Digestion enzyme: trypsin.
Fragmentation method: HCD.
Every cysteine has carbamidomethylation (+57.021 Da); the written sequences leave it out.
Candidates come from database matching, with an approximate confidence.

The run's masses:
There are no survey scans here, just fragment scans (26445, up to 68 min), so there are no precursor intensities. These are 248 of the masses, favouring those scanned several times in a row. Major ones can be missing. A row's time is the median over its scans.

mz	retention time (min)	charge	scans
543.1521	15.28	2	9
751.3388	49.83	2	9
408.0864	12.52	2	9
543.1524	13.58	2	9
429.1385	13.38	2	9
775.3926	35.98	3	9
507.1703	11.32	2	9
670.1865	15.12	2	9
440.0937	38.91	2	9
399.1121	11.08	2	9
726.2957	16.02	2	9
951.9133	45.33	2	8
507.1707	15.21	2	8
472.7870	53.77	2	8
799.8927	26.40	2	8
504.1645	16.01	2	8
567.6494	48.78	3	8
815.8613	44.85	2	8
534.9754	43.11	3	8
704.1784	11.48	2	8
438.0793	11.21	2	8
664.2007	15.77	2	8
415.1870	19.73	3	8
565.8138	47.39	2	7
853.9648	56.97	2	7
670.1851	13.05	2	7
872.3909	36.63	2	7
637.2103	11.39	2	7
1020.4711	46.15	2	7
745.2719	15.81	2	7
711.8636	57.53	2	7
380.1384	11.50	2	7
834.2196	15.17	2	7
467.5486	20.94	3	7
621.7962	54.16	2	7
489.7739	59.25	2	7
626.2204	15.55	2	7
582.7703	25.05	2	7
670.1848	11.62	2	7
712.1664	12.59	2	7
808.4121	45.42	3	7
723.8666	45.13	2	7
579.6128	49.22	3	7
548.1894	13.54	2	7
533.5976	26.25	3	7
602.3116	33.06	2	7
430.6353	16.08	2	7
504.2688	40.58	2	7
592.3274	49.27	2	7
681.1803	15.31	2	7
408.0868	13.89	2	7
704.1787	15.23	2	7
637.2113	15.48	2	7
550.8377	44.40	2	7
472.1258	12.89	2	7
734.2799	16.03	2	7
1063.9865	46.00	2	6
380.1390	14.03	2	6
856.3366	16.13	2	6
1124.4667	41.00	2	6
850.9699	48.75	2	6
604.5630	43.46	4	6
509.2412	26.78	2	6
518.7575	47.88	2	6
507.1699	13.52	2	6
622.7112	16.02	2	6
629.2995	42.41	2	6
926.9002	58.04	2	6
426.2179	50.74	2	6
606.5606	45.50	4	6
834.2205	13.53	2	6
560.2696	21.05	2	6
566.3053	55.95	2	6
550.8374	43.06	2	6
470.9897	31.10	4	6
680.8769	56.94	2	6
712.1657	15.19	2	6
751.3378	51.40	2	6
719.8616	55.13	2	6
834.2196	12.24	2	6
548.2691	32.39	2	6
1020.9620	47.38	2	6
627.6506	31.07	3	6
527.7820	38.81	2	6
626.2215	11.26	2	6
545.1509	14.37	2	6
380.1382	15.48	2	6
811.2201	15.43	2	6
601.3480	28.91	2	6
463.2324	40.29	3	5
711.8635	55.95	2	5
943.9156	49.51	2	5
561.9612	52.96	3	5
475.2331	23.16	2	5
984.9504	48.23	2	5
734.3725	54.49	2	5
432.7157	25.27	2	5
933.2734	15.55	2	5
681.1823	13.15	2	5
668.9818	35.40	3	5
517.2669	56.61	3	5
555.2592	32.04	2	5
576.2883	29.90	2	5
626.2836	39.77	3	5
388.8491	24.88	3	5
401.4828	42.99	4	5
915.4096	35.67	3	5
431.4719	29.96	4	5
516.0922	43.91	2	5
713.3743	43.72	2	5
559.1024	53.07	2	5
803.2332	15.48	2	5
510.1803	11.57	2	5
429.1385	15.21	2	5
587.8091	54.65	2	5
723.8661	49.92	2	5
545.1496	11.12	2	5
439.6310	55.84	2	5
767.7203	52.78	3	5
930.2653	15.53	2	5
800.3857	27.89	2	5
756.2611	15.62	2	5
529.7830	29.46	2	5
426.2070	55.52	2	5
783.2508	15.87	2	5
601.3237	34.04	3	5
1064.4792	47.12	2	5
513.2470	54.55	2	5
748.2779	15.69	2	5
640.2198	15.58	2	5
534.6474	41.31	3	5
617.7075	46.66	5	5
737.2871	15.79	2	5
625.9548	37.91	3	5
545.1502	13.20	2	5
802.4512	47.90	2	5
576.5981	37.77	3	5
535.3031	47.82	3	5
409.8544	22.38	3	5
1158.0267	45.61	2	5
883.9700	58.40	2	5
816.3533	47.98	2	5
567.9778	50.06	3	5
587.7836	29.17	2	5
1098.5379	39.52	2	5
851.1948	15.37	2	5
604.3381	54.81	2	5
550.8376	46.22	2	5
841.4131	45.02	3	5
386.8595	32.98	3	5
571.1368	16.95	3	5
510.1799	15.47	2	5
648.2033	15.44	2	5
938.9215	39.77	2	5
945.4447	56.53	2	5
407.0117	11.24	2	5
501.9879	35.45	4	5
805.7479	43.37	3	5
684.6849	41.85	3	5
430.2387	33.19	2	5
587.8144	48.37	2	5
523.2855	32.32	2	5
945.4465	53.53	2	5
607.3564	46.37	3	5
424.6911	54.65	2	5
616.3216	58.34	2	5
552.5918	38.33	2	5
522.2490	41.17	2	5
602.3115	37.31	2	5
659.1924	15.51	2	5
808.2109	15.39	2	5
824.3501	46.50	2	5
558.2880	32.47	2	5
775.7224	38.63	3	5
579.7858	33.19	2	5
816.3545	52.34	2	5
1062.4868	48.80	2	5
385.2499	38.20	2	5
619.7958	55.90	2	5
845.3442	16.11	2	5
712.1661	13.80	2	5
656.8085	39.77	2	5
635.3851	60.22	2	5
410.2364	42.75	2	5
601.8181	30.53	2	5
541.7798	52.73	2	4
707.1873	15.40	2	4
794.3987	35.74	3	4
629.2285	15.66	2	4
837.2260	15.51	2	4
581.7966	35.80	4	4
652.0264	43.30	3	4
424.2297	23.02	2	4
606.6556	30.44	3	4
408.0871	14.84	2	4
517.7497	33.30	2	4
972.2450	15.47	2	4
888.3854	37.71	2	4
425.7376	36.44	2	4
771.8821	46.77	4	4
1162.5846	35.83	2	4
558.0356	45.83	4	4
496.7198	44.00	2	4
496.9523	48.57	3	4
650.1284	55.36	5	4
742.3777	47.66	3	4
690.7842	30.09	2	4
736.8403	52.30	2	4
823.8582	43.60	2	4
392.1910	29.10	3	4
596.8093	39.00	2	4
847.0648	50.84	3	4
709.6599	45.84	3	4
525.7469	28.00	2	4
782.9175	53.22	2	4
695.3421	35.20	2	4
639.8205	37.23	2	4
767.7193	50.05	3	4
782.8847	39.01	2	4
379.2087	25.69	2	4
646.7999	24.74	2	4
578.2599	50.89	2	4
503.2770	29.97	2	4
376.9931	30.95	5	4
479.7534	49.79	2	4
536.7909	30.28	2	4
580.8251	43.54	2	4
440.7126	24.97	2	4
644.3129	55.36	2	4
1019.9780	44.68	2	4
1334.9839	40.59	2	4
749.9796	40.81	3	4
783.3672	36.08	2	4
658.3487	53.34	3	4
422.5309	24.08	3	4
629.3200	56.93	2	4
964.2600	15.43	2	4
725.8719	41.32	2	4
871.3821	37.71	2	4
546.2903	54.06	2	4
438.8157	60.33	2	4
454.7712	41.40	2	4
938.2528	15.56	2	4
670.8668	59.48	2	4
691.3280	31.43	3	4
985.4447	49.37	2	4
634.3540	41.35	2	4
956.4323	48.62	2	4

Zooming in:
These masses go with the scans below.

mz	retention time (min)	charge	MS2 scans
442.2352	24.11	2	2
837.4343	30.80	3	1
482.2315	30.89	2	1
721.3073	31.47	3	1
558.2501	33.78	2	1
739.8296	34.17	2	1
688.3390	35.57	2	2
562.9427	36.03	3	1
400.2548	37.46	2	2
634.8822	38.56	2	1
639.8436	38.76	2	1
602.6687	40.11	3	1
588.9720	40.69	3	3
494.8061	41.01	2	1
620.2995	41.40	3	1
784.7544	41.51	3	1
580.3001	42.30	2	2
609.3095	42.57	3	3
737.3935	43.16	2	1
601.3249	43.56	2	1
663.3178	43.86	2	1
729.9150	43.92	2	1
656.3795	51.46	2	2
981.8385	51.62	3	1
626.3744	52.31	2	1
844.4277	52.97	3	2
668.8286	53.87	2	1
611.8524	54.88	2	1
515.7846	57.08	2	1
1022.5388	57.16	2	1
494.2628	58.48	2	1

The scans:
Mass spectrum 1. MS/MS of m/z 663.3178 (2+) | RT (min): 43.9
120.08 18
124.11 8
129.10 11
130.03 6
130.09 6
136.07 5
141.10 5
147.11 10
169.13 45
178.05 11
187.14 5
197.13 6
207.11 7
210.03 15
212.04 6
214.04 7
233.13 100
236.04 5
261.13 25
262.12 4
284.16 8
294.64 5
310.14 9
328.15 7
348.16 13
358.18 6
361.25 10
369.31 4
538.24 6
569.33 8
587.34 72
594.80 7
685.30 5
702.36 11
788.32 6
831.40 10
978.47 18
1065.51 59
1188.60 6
Assignments: [(147.11, "y1 +K"), (361.25, "y3 +TI"), (587.34, "y5 +PE"), (702.36, "y6 +D"), (831.40, "y7 +E"), (978.47, "y8 +F"), (1065.51, "y9 +S"), (261.13, "b2 +M[Oxidation]I"), (348.16, "b3 +S"), (129.10, "y1-H2O"), (130.09, "y1-NH3"), (569.33, "y5-H2O"), (197.13, "b2-CH4SO"), (284.16, "b3-CH4SO"), (233.13, "a2"), (310.14, "internal PET-H2O"), (328.15, "internal PET"), (120.08, "immonium F")]
Peptide call: M[Oxidation]ISFEDPETIK (99%)

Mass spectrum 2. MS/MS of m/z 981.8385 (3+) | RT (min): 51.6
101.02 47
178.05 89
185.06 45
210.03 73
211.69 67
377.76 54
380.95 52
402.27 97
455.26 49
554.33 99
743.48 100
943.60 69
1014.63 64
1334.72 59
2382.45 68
Assignments: [(402.27, "y4"), (743.48, "y7 +LAR[Deamidated]"), (1014.63, "y10 +ATV"), (455.26, "b4"), (554.33, "b5 +V")]
Peptide call: LVQNVANNTNEEAGDGTTTATVLAR[Deamidated]AIAK (40%)

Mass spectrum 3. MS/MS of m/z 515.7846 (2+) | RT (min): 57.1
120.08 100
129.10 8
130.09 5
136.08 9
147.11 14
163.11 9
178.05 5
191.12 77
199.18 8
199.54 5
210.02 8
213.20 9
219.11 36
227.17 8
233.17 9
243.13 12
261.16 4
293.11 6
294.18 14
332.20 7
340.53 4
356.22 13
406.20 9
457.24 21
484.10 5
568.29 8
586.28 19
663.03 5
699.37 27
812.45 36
Assignments: [(147.11, "y1 +K"), (294.18, "y2 +F"), (457.24, "y3 +Y"), (586.28, "y4 +E"), (699.37, "y5 +L"), (812.45, "y6 +L"), (219.11, "b2 +AF"), (332.20, "b3 +L"), (129.10, "y1-H2O"), (130.09, "y1-NH3"), (191.12, "a2"), (199.18, "internal LL-CO"), (227.17, "internal LL"), (243.13, "internal LE"), (293.11, "internal EY"), (356.22, "internal LLE"), (406.20, "internal LEY"), (120.08, "immonium F"), (136.08, "immonium Y")]
Peptide call: AFLLEYFK (99%)

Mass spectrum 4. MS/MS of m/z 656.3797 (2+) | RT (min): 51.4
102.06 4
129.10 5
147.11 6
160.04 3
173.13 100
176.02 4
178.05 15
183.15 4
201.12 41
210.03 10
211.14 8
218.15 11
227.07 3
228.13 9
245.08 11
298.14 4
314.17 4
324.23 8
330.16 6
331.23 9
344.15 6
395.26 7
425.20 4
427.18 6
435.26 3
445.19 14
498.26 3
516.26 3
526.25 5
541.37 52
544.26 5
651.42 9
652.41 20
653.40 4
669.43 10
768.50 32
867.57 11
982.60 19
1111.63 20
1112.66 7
Assignments: [(147.11, "y1 +K"), (218.15, "y2 +A"), (331.23, "y3 +I"), (541.37, "y5 +PI"), (669.43, "y6 +Q"), (768.50, "y7 +V"), (867.57, "y8 +V"), (982.60, "y9 +D"), (1111.63, "y10 +E"), (201.12, "b2 +SL"), (330.16, "b3 +E"), (445.19, "b4 +D"), (544.26, "b5 +V"), (129.10, "y1-H2O"), (652.41, "y6-NH3"), (427.18, "b4-H2O"), (526.25, "b5-H2O"), (173.13, "a2"), (516.26, "a5"), (183.15, "internal PI-CO"), (211.14, "internal PI"), (227.07, "internal ED-H2O"), (228.13, "internal VQ"), (245.08, "internal ED"), (314.17, "internal DVV"), (324.23, "internal PII"), (344.15, "internal EDV"), (395.26, "internal PIIA"), (102.06, "immonium E")]
Peptide call: SLEDVVQPIIAK (99%)

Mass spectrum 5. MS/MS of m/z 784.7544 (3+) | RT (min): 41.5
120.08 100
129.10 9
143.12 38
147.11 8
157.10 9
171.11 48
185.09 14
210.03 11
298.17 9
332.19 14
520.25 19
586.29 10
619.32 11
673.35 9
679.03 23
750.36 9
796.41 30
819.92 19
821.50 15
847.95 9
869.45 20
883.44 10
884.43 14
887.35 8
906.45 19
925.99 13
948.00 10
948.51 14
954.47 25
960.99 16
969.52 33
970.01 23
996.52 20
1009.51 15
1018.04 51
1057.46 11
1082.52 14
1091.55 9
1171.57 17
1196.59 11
Assignments: [(147.11, "y1 +K"), (332.19, "y3 +GQ"), (520.25, "y5 +GM"), (619.32, "y6 +V"), (750.36, "y7 +M"), (906.45, "y9 +GV"), (1171.57, "y11 +HQ"), (586.29, "y11^2+"), (819.92, "y15^2+"), (869.45, "y16^2+ +V"), (925.99, "y17^2+ +I"), (969.52, "y18^2+ +S"), (1018.04, "y19^2+ +P"), (679.03, "y19^3+"), (171.11, "b2 +AV"), (129.10, "y1-H2O"), (960.99, "y18-NH3^2+"), (1009.51, "y19-NH3^2+"), (143.12, "a2"), (157.10, "internal VG"), (185.09, "internal PS"), (298.17, "internal PSI"), (120.08, "immonium F")]
Peptide call: AVFPSIVGRPR[Deamidated]HQGVMVGMGQK (70%); alternatively AVFPSIVGR[Deamidated]PRHQGVMVGMGQK (15%)
Positional isomers that this scan does not fully resolve.

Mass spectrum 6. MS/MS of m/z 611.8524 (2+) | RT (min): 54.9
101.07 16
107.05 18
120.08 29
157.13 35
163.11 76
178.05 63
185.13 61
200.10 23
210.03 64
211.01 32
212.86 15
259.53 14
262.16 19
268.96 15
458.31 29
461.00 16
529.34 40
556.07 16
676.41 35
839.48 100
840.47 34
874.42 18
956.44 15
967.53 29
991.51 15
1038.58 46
Assignments: [(458.31, "y4"), (529.34, "y5 +A"), (676.41, "y6 +F"), (839.48, "y7 +Y"), (967.53, "y8 +Q"), (1038.58, "y9 +A"), (185.13, "b2 +LA"), (157.13, "a2"), (200.10, "internal AQ"), (101.07, "immonium Q"), (120.08, "immonium F")]
Peptide call: LAAQYFAGLLR (99%)

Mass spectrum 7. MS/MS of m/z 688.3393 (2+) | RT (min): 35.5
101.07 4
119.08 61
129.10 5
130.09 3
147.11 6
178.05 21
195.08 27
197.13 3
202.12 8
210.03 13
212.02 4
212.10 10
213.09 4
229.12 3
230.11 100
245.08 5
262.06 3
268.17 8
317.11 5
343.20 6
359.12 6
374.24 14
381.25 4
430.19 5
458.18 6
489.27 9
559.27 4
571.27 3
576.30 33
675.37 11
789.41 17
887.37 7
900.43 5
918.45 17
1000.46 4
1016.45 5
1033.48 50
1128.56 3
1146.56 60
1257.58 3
Assignments: [(147.11, "y1 +K"), (374.24, "y3 +NI"), (489.27, "y4 +D"), (576.30, "y5 +S"), (675.37, "y6 +V"), (789.41, "y7 +N"), (918.45, "y8 +E"), (1033.48, "y9 +D"), (1146.56, "y10 +I"), (230.11, "b2 +TQ"), (343.20, "b3 +I"), (129.10, "y1-H2O"), (130.09, "y1-NH3"), (559.27, "y5-NH3"), (900.43, "y8-H2O"), (1016.45, "y9-NH3"), (1128.56, "y10-H2O"), (212.10, "b2-H2O"), (213.09, "b2-NH3"), (202.12, "a2"), (229.12, "internal ID"), (245.08, "internal DE"), (317.11, "internal SDN"), (359.12, "internal DEN"), (430.19, "internal ENVS"), (101.07, "immonium Q")]
Peptide call: TQIDENVSDNIK (99%)

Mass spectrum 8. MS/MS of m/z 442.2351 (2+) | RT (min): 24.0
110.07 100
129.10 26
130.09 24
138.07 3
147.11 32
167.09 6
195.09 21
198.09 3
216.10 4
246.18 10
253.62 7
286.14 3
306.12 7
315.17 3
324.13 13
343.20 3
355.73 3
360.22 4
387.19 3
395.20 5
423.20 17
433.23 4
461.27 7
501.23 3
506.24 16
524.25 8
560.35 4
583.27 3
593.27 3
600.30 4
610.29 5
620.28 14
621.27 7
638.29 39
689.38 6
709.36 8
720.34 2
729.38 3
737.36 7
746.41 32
Assignments: [(147.11, "y1 +K"), (246.18, "y2 +V"), (360.22, "y3 +N"), (461.27, "y4 +T"), (560.35, "y5 +V"), (689.38, "y6 +E"), (746.41, "y7 +G"), (195.09, "b2 +HG"), (324.13, "b3 +E"), (423.20, "b4 +V"), (524.25, "b5 +T"), (638.29, "b6 +N"), (737.36, "b7 +V"), (129.10, "y1-H2O"), (130.09, "y1-NH3"), (343.20, "y3-NH3"), (729.38, "y7-NH3"), (306.12, "b3-H2O"), (506.24, "b5-H2O"), (253.62, "b5-H2O^2+"), (620.28, "b6-H2O"), (720.34, "b7-NH3"), (167.09, "a2"), (395.20, "a4"), (610.29, "a6"), (709.36, "a7"), (433.23, "precursor-H2O^2+"), (198.09, "internal TN-H2O"), (216.10, "internal TN"), (286.14, "internal GEV"), (315.17, "internal VTN"), (387.19, "internal GEVT"), (110.07, "immonium H")]
Peptide call: HGEVTNVK (99%)

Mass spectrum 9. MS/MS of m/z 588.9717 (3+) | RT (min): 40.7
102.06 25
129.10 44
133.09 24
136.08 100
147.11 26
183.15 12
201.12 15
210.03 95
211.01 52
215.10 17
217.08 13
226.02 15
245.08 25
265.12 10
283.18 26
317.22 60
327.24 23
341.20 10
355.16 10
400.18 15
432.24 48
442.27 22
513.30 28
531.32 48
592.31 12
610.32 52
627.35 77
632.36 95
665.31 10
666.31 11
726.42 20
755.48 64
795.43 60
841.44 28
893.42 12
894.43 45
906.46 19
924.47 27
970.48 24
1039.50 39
Assignments: [(147.11, "y1 +K"), (317.22, "y3 +GL"), (432.24, "y4 +D"), (531.32, "y5 +V"), (632.36, "y6 +T"), (795.43, "y7 +Y"), (924.47, "y8 +E"), (1039.50, "y9 +D"), (327.24, "b3 +KVV"), (442.27, "b4 +D"), (513.30, "b5 +A"), (627.35, "b6 +N"), (726.42, "b7 +V"), (841.44, "b8 +D"), (970.48, "b9 +E"), (129.10, "y1-H2O"), (906.46, "y8-H2O"), (610.32, "b6-NH3"), (201.12, "internal TV"), (215.10, "internal VD"), (217.08, "internal DE-CO"), (245.08, "internal DE"), (265.12, "internal YT"), (400.18, "internal VDAN"), (102.06, "immonium E"), (136.08, "immonium Y")]
Peptide call: KVVDANVDEYTVDGLK (99%)

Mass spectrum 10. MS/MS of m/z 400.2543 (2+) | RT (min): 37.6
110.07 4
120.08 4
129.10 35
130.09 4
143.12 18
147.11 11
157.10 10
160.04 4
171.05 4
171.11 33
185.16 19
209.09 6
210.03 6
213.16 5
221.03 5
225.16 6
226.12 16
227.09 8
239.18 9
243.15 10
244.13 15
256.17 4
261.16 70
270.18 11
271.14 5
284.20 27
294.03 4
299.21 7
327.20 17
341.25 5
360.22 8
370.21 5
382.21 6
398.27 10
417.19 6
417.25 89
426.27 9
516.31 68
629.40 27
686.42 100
Assignments: [(147.11, "y1 +K"), (261.16, "y2 +N"), (360.22, "y3 +V"), (417.25, "y4 +G"), (516.31, "y5 +V"), (629.40, "y6 +L"), (686.42, "y7 +G"), (171.11, "b2 +LG"), (284.20, "b3 +L"), (129.10, "y1-H2O"), (130.09, "y1-NH3"), (243.15, "y2-H2O"), (244.13, "y2-NH3"), (143.12, "a2"), (157.10, "internal VG"), (185.16, "internal LV-CO"), (213.16, "internal LV"), (256.17, "internal VGV"), (270.18, "internal GLV"), (271.14, "internal GVN"), (327.20, "internal GLVG"), (370.21, "internal VGVN")]
Peptide call: LGLVGVNK (99%)

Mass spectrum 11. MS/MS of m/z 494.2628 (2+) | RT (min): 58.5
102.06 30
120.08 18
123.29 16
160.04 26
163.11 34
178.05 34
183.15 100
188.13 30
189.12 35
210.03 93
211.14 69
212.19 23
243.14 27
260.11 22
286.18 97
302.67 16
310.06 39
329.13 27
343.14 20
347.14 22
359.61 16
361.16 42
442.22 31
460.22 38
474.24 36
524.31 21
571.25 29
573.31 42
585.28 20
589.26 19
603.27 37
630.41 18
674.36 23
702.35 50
Assignments: [(189.12, "y2 +LG"), (286.18, "y3 +P"), (260.11, "b2 +VC"), (347.14, "b3 +S"), (460.22, "b4 +L"), (573.31, "b5 +L"), (702.35, "b6 +E"), (329.13, "b3-H2O"), (442.22, "b4-H2O"), (674.36, "a6"), (343.14, "internal CSL-H2O"), (361.16, "internal CSL"), (474.24, "internal CSLL"), (102.06, "immonium E")]
Peptide call: VCSLLEPLG (99%)

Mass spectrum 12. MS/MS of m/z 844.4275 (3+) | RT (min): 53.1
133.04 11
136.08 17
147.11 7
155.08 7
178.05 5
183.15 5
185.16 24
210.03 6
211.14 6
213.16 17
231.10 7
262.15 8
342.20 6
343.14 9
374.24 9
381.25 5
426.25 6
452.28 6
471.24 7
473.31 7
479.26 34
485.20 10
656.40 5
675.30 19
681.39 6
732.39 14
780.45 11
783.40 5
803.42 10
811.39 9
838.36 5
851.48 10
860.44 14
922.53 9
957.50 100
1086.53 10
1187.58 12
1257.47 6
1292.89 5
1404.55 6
Assignments: [(147.11, "y1 +K"), (374.24, "y4 +AGV"), (473.31, "y5 +V"), (732.39, "y8 +GSD"), (803.42, "y9 +A"), (860.44, "y10 +G"), (957.50, "y11 +P"), (479.26, "y11^2+"), (1086.53, "y12 +E"), (1187.58, "y13 +T"), (213.16, "b2 +LV"), (342.20, "b3 +E"), (471.24, "b4 +E"), (681.39, "b6 +PI"), (780.45, "b7 +V"), (851.48, "b8 +A"), (922.53, "b9 +A"), (185.16, "a2"), (155.08, "internal PG"), (183.15, "internal PI-CO"), (211.14, "internal PI"), (231.10, "internal TE"), (381.25, "internal PIVA"), (452.28, "internal PIVAA"), (485.20, "internal PGAGSD"), (133.04, "immonium C(cam)"), (136.08, "immonium Y")]
Peptide call: LVEEPIVAAYCVTEPGAGSDVAGVK (99%)

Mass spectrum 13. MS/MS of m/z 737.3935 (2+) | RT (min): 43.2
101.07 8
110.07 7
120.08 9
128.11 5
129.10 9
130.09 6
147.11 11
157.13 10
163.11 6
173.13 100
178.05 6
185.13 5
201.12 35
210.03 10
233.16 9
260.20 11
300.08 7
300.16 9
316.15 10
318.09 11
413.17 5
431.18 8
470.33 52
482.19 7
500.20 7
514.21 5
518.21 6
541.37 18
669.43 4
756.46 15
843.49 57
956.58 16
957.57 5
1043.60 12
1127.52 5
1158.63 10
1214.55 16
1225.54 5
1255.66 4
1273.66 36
Assignments: [(147.11, "y1 +K"), (260.20, "y2 +L"), (470.33, "y4 +PI"), (541.37, "y5 +A"), (669.43, "y6 +Q"), (756.46, "y7 +S"), (843.49, "y8 +S"), (956.58, "y9 +I"), (1043.60, "y10 +S"), (1158.63, "y11 +D"), (1273.66, "y12 +D"), (201.12, "b2 +TV"), (316.15, "b3 +D"), (431.18, "b4 +D"), (518.21, "b5 +S"), (129.10, "y1-H2O"), (130.09, "y1-NH3"), (1255.66, "y12-H2O"), (413.17, "b4-H2O"), (500.20, "b5-H2O"), (173.13, "a2"), (300.08, "internal DDS-H2O"), (318.09, "internal DDS"), (101.07, "immonium Q")]
Peptide call: TVDDSISSQAPILK (99%)

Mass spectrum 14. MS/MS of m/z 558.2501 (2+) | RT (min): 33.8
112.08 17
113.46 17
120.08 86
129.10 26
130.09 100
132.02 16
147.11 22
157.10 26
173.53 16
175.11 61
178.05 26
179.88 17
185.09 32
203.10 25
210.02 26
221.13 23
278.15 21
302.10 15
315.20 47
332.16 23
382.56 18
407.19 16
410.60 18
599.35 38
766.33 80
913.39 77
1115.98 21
Assignments: [(147.11, "y1 +K"), (278.15, "y2 +M"), (407.19, "y3 +E"), (766.33, "y6 +TEE"), (913.39, "y7 +F"), (203.10, "b2 +TT"), (129.10, "y1-H2O"), (130.09, "y1-NH3"), (185.09, "b2-H2O"), (332.16, "b3-H2O"), (175.11, "a2"), (120.08, "immonium F")]
Peptide call: TTFTEEEMK (99%)

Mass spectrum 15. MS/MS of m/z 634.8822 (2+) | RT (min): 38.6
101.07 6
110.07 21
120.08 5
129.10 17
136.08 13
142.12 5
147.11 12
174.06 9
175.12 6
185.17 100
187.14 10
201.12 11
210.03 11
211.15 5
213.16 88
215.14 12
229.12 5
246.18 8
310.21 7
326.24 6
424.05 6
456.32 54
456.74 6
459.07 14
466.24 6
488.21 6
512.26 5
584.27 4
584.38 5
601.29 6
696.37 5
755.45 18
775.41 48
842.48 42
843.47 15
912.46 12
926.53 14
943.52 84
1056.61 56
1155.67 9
Assignments: [(147.11, "y1 +K"), (246.18, "y2 +V"), (456.32, "y4 +PI"), (584.38, "y5 +Q"), (755.45, "y7 +GN"), (842.48, "y8 +S"), (943.52, "y9 +T"), (1056.61, "y10 +I"), (1155.67, "y11 +V"), (213.16, "b2 +IV"), (326.24, "b3 +I"), (129.10, "y1-H2O"), (185.17, "a2"), (187.14, "internal IT-CO"), (211.15, "internal PI"), (215.14, "internal IT"), (310.21, "internal PIV"), (101.07, "immonium Q")]
Peptide call: IVITSGNQPIVK (99%)

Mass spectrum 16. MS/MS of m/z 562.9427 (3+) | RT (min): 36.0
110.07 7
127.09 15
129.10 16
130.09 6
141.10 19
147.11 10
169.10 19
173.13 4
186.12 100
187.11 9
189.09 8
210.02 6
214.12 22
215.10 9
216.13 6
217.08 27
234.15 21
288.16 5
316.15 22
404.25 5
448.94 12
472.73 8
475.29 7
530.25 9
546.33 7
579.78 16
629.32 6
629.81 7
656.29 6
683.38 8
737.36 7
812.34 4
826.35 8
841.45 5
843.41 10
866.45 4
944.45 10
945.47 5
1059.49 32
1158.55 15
Assignments: [(147.11, "y1 +K"), (234.15, "y2 +S"), (404.25, "y4 +GI"), (475.29, "y5 +A"), (546.33, "y6 +A"), (683.38, "y7 +H"), (843.41, "y8 +C"), (944.45, "y9 +T"), (472.73, "y9^2+"), (1059.49, "y10 +D"), (530.25, "y10^2+"), (1158.55, "y11 +V"), (579.78, "y11^2+"), (629.32, "y12^2+ +V"), (737.36, "y14^2+ +TD"), (214.12, "b2 +NV"), (129.10, "y1-H2O"), (130.09, "y1-NH3"), (216.13, "y2-H2O"), (186.12, "a2"), (187.11, "internal DV-CO"), (189.09, "internal TD-CO"), (215.10, "internal DV"), (217.08, "internal TD"), (316.15, "internal VTD"), (110.07, "immonium H"), (629.81, "y12^2+ isotope")]
Peptide call: NVTDVVDTCHAAGISK (99%)

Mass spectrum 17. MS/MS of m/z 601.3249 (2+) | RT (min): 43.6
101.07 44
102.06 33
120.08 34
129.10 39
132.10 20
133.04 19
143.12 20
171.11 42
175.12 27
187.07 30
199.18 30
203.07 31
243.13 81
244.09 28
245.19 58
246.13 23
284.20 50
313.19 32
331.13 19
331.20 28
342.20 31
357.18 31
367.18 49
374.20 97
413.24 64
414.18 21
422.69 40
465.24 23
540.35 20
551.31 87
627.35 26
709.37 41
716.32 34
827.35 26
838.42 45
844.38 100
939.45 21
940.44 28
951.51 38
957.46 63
Assignments: [(132.10, "y1 +L"), (245.19, "y2 +L"), (203.07, "b2 +SD"), (331.13, "b3 +Q"), (716.32, "b6 +KQE"), (844.38, "b7 +Q"), (422.69, "b7^2+"), (957.46, "b8 +L"), (827.35, "b7-NH3"), (414.18, "b7-NH3^2+"), (939.45, "b8-H2O"), (940.44, "b8-NH3"), (101.07, "immonium Q"), (102.06, "immonium E")]
Peptide call: SDQKQEQLLL (99%)

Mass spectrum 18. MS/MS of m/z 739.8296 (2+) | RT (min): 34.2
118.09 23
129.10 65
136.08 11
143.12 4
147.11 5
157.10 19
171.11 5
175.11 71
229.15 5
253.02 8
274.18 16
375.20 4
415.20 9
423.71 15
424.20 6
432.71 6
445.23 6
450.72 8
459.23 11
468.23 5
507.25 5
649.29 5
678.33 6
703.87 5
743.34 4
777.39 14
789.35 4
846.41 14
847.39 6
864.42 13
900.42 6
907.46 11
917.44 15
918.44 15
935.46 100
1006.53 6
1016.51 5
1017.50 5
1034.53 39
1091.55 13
Assignments: -
Peptide call: unidentified

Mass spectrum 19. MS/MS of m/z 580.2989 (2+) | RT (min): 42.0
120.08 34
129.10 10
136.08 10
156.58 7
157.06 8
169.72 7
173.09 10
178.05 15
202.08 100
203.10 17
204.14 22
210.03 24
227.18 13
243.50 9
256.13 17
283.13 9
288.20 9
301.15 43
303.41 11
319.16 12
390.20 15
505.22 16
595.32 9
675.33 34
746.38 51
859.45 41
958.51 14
Assignments: [(204.14, "y2 +GK"), (319.16, "y3 +D"), (390.20, "y4 +A"), (505.22, "y5 +D"), (675.33, "y7 +GL"), (746.38, "y8 +A"), (859.45, "y9 +L"), (958.51, "y10 +V"), (202.08, "b2 +SN"), (301.15, "b3 +V"), (129.10, "y1-H2O")]
Peptide call: SNVLAGLDADGK (50%); alternatively SNVLAGIDADGK (50%)
The sequence fits with Ile and with Leu.

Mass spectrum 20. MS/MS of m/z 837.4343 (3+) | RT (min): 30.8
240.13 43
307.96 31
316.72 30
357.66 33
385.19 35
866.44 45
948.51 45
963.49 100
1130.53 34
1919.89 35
Assignments: [(385.19, "y7^2+"), (866.44, "y8 +P"), (963.49, "y9 +P"), (948.51, "b11"), (240.13, "b5-NH3^2+")]
Peptide call: AQAKPAAAPAAPAAATSTPPPPNNEAK (60%)

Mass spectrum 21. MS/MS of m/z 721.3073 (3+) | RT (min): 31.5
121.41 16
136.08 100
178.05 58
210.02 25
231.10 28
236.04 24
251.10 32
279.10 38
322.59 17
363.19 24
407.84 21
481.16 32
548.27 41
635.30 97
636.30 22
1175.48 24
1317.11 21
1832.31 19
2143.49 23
Assignments: [(363.19, "y3 +SEK"), (548.27, "y5 +GQ"), (635.30, "y6 +S"), (279.10, "b2 +YD"), (481.16, "b4 +SD"), (251.10, "a2"), (231.10, "internal TE"), (136.08, "immonium Y")]
Peptide call: YDSDITEESDTN[Deamidated]RSGQSEK (40%); alternatively YDSDITEESDTNRSGQSEK at M+1 (30%); alternatively YDSDITEESDTNRSGQ[Deamidated]SEK (15%)
The extra dalton could be deamidation or an isotope peak.

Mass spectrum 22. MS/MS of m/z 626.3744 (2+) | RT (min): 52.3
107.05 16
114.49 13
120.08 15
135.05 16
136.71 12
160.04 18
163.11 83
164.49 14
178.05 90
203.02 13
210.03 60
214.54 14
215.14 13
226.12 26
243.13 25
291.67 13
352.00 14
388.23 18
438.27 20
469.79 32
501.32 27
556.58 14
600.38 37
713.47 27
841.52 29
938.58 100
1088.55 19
Assignments: [(388.23, "y4"), (501.32, "y5 +L"), (600.38, "y6 +V"), (713.47, "y7 +L"), (841.52, "y9 +GA"), (938.58, "y10 +P"), (469.79, "y10^2+"), (243.13, "b2 +EL"), (215.14, "a2"), (226.12, "internal APG"), (438.27, "internal PGALV")]
Peptide call: ELAPGALVLGVGR (99%)

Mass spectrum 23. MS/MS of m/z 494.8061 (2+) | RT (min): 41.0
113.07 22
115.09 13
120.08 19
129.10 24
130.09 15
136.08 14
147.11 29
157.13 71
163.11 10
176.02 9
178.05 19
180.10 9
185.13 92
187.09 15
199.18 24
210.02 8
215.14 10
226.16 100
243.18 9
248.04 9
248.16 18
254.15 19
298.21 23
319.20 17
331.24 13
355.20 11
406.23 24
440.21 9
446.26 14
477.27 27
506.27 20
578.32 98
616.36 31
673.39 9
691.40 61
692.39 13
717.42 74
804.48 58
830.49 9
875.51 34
Assignments: [(147.11, "y1 +K"), (248.16, "y2 +T"), (319.20, "y3 +A"), (406.23, "y4 +S"), (477.27, "y5 +A"), (578.32, "y6 +T"), (691.40, "y7 +L"), (804.48, "y8 +L"), (875.51, "y9 +A"), (185.13, "b2 +LA"), (298.21, "b3 +L"), (129.10, "y1-H2O"), (130.09, "y1-NH3"), (673.39, "y7-H2O"), (157.13, "a2"), (215.14, "internal LT")]
Peptide call: LALLTASATK (99%)

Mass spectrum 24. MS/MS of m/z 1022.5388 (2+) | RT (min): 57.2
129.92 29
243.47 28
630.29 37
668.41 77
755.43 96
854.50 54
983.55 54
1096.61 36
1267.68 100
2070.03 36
Assignments: [(668.41, "y6"), (755.43, "y7 +S"), (854.50, "y8 +V"), (983.55, "y9 +E"), (1267.68, "y12 +GNL")]
Peptide call: GISGLDSFGNLEVSPPVTVR (90%)

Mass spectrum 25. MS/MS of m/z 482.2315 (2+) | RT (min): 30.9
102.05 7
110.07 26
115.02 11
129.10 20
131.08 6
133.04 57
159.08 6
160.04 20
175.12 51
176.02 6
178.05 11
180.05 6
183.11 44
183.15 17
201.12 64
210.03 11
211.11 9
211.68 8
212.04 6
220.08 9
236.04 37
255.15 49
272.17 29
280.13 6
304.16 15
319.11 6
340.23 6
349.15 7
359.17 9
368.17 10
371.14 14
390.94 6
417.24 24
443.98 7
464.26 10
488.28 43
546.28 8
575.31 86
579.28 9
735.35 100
Assignments: [(175.12, "y1 +R"), (304.16, "y2 +E"), (417.24, "y3 +L"), (488.28, "y4 +A"), (575.31, "y5 +S"), (735.35, "y6 +C"), (368.17, "y6^2+"), (359.17, "y6-H2O^2+"), (211.11, "b2-H2O"), (371.14, "b3-H2O"), (102.05, "a1"), (201.12, "a2"), (131.08, "internal SA-CO"), (159.08, "internal SA"), (319.11, "internal CSA"), (133.04, "immonium C(cam)")]
Peptide call: EVCSALER (99%)

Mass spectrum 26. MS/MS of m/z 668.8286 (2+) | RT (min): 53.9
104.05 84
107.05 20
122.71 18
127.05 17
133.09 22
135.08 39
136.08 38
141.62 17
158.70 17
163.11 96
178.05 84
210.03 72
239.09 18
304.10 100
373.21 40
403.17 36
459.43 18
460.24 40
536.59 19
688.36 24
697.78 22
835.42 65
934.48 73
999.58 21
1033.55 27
Assignments: [(373.21, "y3 +PEK"), (460.24, "y4 +S"), (688.36, "y6 +LD"), (835.42, "y7 +F"), (934.48, "y8 +V"), (1033.55, "y9 +V"), (304.10, "b3 +DGM"), (403.17, "b4 +V"), (104.05, "immonium M")]
Peptide call: DGMVVFLDSPEK (99%)

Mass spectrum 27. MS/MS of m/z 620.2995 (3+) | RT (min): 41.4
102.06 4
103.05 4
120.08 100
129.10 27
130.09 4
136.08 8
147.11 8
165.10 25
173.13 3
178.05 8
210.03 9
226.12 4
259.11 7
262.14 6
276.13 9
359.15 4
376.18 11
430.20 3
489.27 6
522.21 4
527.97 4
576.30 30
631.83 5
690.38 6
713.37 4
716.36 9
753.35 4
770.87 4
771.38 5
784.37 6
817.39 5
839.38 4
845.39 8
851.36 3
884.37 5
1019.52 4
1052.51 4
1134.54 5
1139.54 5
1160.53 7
Assignments: [(147.11, "y1 +K"), (262.14, "y2 +D"), (376.18, "y3 +N"), (489.27, "y4 +L"), (576.30, "y5 +S"), (276.13, "b2 +FQ"), (884.37, "b7"), (129.10, "y1-H2O"), (130.09, "y1-NH3"), (359.15, "y3-NH3"), (259.11, "b2-NH3"), (430.20, "internal SLND"), (102.06, "immonium E"), (120.08, "immonium F"), (136.08, "immonium Y")]
Peptide call: FQDYKDSLERSLNDK at M+1 (65%); alternatively FQDYKDSLERSLN[Deamidated]DK (25%)
The extra dalton could be deamidation or an isotope peak.

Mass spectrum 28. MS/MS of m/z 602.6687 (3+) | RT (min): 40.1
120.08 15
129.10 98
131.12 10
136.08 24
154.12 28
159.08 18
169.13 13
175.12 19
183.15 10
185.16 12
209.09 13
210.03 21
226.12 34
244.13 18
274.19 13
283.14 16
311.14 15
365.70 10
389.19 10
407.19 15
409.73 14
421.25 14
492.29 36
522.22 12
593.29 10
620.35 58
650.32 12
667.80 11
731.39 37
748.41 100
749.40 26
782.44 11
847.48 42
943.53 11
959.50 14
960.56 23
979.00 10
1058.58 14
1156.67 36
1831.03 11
Assignments: [(175.12, "y1 +R"), (274.19, "y2 +V"), (421.25, "y3 +F"), (492.29, "y4 +A"), (620.35, "y5 +Q"), (748.41, "y6 +Q"), (847.48, "y7 +V"), (960.56, "y8 +L"), (1156.67, "y10 +PV"), (244.13, "b2 +DK"), (407.19, "b3 +Y"), (522.22, "b4 +D"), (650.32, "b5 +K"), (959.50, "b8 +PVL"), (1058.58, "b9 +V"), (731.39, "y6-NH3"), (943.53, "y8-NH3"), (226.12, "b2-H2O"), (120.08, "immonium F"), (136.08, "immonium Y")]
Peptide call: DKYDKPVLVQQAFVR (98%)

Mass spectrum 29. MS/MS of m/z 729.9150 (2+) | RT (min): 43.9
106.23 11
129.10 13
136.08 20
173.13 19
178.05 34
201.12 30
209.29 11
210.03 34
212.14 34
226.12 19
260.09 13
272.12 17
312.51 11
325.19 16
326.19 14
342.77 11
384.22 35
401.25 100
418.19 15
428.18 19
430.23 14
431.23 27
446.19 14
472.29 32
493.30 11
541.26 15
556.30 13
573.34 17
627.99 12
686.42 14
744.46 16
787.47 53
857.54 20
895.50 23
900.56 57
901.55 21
Assignments: [(401.25, "y3 +PR[Deamidated]K"), (472.29, "y4 +A"), (573.34, "y5 +T"), (686.42, "y6 +I"), (787.47, "y7 +T"), (900.56, "y8 +L"), (201.12, "b2 +LS"), (129.10, "y1-H2O"), (384.22, "y3-NH3"), (541.26, "b6-H2O"), (173.13, "a2"), (260.09, "internal SDG"), (272.12, "internal DGV")]
Peptide call: LSSDGVLTITAPR[Deamidated]K (90%)

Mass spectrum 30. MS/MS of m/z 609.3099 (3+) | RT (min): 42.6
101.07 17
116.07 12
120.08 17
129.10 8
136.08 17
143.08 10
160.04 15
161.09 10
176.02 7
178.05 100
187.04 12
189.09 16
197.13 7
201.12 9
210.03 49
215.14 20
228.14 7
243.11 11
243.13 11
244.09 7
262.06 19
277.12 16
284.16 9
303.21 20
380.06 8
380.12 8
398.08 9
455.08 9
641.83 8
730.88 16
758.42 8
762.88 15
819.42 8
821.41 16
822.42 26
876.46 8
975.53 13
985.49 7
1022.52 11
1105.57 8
Assignments: [(303.21, "y2 +KR"), (822.42, "y7"), (1022.52, "y9 +SL"), (641.83, "y11^2+ +IM[Oxidation]"), (762.88, "y14^2+ +GGQ"), (819.42, "y15^2+ +I"), (189.09, "b2 +ST"), (1105.57, "b11"), (758.42, "y7-CH4SO"), (730.88, "y14-CH4SO^2+"), (284.16, "b3-H2O"), (161.09, "a2"), (228.14, "internal IGG"), (243.11, "internal GGQ"), (101.07, "immonium Q")]
Peptide call: STIGGQIM[Oxidation]SLTGM[Oxidation]VDKR (90%)

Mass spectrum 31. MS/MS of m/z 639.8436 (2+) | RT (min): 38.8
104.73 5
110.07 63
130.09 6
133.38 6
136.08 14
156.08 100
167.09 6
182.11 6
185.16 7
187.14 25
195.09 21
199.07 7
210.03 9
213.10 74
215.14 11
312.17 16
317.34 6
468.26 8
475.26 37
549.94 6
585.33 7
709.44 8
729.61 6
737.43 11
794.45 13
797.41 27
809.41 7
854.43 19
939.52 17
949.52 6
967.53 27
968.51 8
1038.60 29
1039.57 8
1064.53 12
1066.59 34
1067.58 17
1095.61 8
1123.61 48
Assignments: [(156.08, "y1 +H"), (213.10, "y2 +G"), (312.17, "y3 +V"), (949.52, "y9"), (475.26, "y9^2+"), (1064.53, "y10 +D"), (215.14, "b2 +TL"), (585.33, "b5 +DVR"), (797.41, "b7 +PD"), (854.43, "b8 +G"), (967.53, "b9 +I"), (1066.59, "b10 +V"), (1123.61, "b11 +G"), (195.09, "y2-H2O"), (187.14, "a2"), (1038.60, "a10"), (1095.61, "a11"), (468.26, "internal DVRP"), (110.07, "immonium H")]
Peptide call: TLDVRPDGIVGH (99%)

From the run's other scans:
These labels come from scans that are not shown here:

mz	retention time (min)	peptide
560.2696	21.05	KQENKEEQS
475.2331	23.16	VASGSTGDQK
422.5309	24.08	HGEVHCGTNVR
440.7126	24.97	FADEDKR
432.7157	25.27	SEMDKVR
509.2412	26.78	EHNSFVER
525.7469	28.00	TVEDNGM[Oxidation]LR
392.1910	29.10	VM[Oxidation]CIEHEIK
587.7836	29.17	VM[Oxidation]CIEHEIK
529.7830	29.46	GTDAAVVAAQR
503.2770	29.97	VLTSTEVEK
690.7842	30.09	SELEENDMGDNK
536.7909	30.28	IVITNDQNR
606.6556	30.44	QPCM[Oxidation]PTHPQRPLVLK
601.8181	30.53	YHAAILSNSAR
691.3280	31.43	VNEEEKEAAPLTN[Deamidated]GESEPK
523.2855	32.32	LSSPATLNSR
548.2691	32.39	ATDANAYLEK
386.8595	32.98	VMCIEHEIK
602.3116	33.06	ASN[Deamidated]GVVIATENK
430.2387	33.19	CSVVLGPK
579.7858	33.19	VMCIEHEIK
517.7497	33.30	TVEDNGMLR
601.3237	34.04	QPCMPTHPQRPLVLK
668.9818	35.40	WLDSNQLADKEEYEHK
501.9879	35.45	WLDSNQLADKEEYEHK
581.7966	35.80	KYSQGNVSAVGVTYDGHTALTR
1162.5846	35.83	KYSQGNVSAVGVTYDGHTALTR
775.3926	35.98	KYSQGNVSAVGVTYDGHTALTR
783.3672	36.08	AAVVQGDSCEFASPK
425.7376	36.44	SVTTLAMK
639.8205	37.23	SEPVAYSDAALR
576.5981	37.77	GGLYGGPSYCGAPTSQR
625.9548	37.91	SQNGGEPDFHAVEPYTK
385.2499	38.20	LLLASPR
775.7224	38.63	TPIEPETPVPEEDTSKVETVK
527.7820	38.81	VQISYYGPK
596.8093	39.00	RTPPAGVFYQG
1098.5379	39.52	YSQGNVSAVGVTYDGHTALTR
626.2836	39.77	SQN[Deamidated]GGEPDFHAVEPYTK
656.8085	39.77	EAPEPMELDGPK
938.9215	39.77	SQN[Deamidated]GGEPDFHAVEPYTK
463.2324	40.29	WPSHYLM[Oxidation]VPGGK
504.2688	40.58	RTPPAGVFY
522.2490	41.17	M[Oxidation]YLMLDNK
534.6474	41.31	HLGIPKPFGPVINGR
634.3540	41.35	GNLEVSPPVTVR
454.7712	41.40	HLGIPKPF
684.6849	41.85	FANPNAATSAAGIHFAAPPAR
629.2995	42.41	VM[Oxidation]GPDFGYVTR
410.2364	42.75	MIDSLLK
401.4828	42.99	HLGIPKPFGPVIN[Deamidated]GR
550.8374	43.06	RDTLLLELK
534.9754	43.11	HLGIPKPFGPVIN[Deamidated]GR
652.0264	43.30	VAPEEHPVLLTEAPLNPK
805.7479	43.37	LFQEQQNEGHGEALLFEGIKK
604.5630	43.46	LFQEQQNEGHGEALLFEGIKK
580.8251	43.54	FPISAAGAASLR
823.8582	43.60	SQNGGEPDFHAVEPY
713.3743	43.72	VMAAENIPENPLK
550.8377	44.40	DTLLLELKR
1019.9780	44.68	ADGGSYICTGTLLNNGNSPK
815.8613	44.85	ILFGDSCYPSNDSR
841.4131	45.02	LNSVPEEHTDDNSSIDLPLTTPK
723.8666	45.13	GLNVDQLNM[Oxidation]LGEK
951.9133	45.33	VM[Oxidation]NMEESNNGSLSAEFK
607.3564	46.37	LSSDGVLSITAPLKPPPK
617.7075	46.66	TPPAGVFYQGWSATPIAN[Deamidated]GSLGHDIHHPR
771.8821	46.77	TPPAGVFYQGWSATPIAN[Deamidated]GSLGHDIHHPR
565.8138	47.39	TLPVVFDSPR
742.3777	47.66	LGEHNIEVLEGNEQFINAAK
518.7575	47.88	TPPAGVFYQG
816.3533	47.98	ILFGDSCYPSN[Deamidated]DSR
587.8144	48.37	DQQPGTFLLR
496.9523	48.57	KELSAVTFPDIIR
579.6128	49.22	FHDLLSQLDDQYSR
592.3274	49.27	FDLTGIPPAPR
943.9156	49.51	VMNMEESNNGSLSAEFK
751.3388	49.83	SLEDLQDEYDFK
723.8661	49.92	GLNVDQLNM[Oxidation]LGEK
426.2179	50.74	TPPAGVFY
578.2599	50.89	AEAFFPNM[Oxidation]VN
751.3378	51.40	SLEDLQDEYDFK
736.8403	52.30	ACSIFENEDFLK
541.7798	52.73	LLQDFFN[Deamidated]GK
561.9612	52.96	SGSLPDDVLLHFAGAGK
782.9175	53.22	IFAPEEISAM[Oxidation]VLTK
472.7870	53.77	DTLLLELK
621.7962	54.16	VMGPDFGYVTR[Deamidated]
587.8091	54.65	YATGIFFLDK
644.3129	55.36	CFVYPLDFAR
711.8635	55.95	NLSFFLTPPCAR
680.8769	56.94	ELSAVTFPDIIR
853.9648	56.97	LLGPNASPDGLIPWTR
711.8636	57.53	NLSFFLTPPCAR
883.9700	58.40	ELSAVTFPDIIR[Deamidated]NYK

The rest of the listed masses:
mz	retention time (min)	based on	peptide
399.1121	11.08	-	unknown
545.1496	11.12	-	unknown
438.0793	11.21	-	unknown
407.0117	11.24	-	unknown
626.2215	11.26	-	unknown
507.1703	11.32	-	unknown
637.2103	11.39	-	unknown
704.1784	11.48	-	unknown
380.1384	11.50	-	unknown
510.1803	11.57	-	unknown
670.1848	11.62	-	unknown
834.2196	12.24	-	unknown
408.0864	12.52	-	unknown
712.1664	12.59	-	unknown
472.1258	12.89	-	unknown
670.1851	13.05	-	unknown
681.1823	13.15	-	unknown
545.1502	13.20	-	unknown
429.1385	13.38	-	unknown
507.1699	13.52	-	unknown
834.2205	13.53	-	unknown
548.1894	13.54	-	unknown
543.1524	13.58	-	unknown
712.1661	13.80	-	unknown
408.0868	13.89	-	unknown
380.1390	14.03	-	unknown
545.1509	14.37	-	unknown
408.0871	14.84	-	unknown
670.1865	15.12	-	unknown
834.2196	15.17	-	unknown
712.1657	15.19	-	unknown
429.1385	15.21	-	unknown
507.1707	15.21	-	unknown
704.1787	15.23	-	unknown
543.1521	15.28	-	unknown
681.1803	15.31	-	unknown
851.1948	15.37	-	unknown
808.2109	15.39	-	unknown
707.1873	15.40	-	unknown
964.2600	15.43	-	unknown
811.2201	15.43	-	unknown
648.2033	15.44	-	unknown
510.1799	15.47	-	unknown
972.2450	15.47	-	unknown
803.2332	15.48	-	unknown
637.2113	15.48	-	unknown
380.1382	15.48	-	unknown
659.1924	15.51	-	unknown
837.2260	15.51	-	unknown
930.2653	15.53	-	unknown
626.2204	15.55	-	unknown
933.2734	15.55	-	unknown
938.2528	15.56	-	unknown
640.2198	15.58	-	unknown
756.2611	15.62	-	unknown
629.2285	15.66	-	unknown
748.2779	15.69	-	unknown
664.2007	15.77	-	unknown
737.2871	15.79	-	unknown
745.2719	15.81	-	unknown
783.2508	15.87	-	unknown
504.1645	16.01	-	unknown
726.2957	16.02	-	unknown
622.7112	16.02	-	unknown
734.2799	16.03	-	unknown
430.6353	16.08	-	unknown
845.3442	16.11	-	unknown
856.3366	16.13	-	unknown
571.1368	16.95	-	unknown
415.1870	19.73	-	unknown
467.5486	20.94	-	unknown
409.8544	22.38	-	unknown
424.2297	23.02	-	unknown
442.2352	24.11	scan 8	HGEVTNVK
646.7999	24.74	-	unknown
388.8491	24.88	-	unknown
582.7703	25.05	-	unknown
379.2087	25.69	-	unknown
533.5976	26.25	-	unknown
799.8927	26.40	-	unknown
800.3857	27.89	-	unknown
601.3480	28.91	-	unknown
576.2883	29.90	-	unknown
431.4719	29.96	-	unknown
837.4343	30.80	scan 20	AQAKPAAAPAAPAAATSTPPPPNNEAK (uncertain)
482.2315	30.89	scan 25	EVCSALER
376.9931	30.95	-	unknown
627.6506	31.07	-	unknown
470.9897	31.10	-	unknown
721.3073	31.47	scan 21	YDSDITEESDTN[Deamidated]RSGQSEK (only a guess)
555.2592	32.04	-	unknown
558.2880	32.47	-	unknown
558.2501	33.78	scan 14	TTFTEEEMK
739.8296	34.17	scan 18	unknown
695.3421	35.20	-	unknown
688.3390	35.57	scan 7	TQIDENVSDNIK
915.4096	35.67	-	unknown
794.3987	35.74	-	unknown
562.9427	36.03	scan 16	NVTDVVDTCHAAGISK
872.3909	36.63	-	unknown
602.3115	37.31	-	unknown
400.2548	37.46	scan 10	LGLVGVNK
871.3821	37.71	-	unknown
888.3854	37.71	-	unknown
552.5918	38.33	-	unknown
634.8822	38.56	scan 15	IVITSGNQPIVK
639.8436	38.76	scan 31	TLDVRPDGIVGH
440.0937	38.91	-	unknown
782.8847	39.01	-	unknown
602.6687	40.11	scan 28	DKYDKPVLVQQAFVR
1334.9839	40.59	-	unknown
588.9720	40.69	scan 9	KVVDANVDEYTVDGLK
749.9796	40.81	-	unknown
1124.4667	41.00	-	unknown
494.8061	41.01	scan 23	LALLTASATK
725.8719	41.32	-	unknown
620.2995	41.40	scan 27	FQDYKDSLERSLNDK at M+1 (uncertain)
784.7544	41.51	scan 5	AVFPSIVGRPR[Deamidated]HQGVMVGMGQK (site uncertain)
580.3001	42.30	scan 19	SNVLAGLDADGK (I or L uncertain)
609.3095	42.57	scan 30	STIGGQIM[Oxidation]SLTGM[Oxidation]VDKR
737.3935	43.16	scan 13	TVDDSISSQAPILK
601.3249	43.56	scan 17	SDQKQEQLLL
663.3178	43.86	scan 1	M[Oxidation]ISFEDPETIK
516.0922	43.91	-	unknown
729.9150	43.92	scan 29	LSSDGVLTITAPR[Deamidated]K
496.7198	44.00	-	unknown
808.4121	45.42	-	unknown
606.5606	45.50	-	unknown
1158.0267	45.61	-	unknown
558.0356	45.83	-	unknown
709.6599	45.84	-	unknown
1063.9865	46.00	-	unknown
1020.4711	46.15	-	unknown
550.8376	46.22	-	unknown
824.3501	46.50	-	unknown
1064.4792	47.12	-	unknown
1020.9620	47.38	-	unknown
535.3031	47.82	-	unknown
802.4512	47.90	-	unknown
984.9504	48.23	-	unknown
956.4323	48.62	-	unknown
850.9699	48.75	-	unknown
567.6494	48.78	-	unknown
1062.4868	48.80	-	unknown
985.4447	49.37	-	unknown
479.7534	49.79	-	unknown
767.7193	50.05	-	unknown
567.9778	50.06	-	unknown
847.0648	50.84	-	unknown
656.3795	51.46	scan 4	SLEDVVQPIIAK
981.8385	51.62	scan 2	LVQNVANNTNEEAGDGTTTATVLAR[Deamidated]AIAK (only a guess)
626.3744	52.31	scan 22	ELAPGALVLGVGR
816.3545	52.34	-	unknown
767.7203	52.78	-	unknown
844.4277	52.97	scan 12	LVEEPIVAAYCVTEPGAGSDVAGVK
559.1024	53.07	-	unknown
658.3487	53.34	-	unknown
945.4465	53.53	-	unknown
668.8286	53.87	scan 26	DGMVVFLDSPEK
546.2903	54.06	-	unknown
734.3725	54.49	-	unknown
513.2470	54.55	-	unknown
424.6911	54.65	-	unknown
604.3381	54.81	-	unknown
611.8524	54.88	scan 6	LAAQYFAGLLR
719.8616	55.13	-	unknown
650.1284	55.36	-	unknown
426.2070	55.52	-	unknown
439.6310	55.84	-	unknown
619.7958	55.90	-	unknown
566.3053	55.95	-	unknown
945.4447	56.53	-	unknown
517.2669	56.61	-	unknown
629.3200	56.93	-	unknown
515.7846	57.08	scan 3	AFLLEYFK
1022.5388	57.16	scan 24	GISGLDSFGNLEVSPPVTVR
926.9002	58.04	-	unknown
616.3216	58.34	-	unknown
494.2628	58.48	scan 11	VCSLLEPLG
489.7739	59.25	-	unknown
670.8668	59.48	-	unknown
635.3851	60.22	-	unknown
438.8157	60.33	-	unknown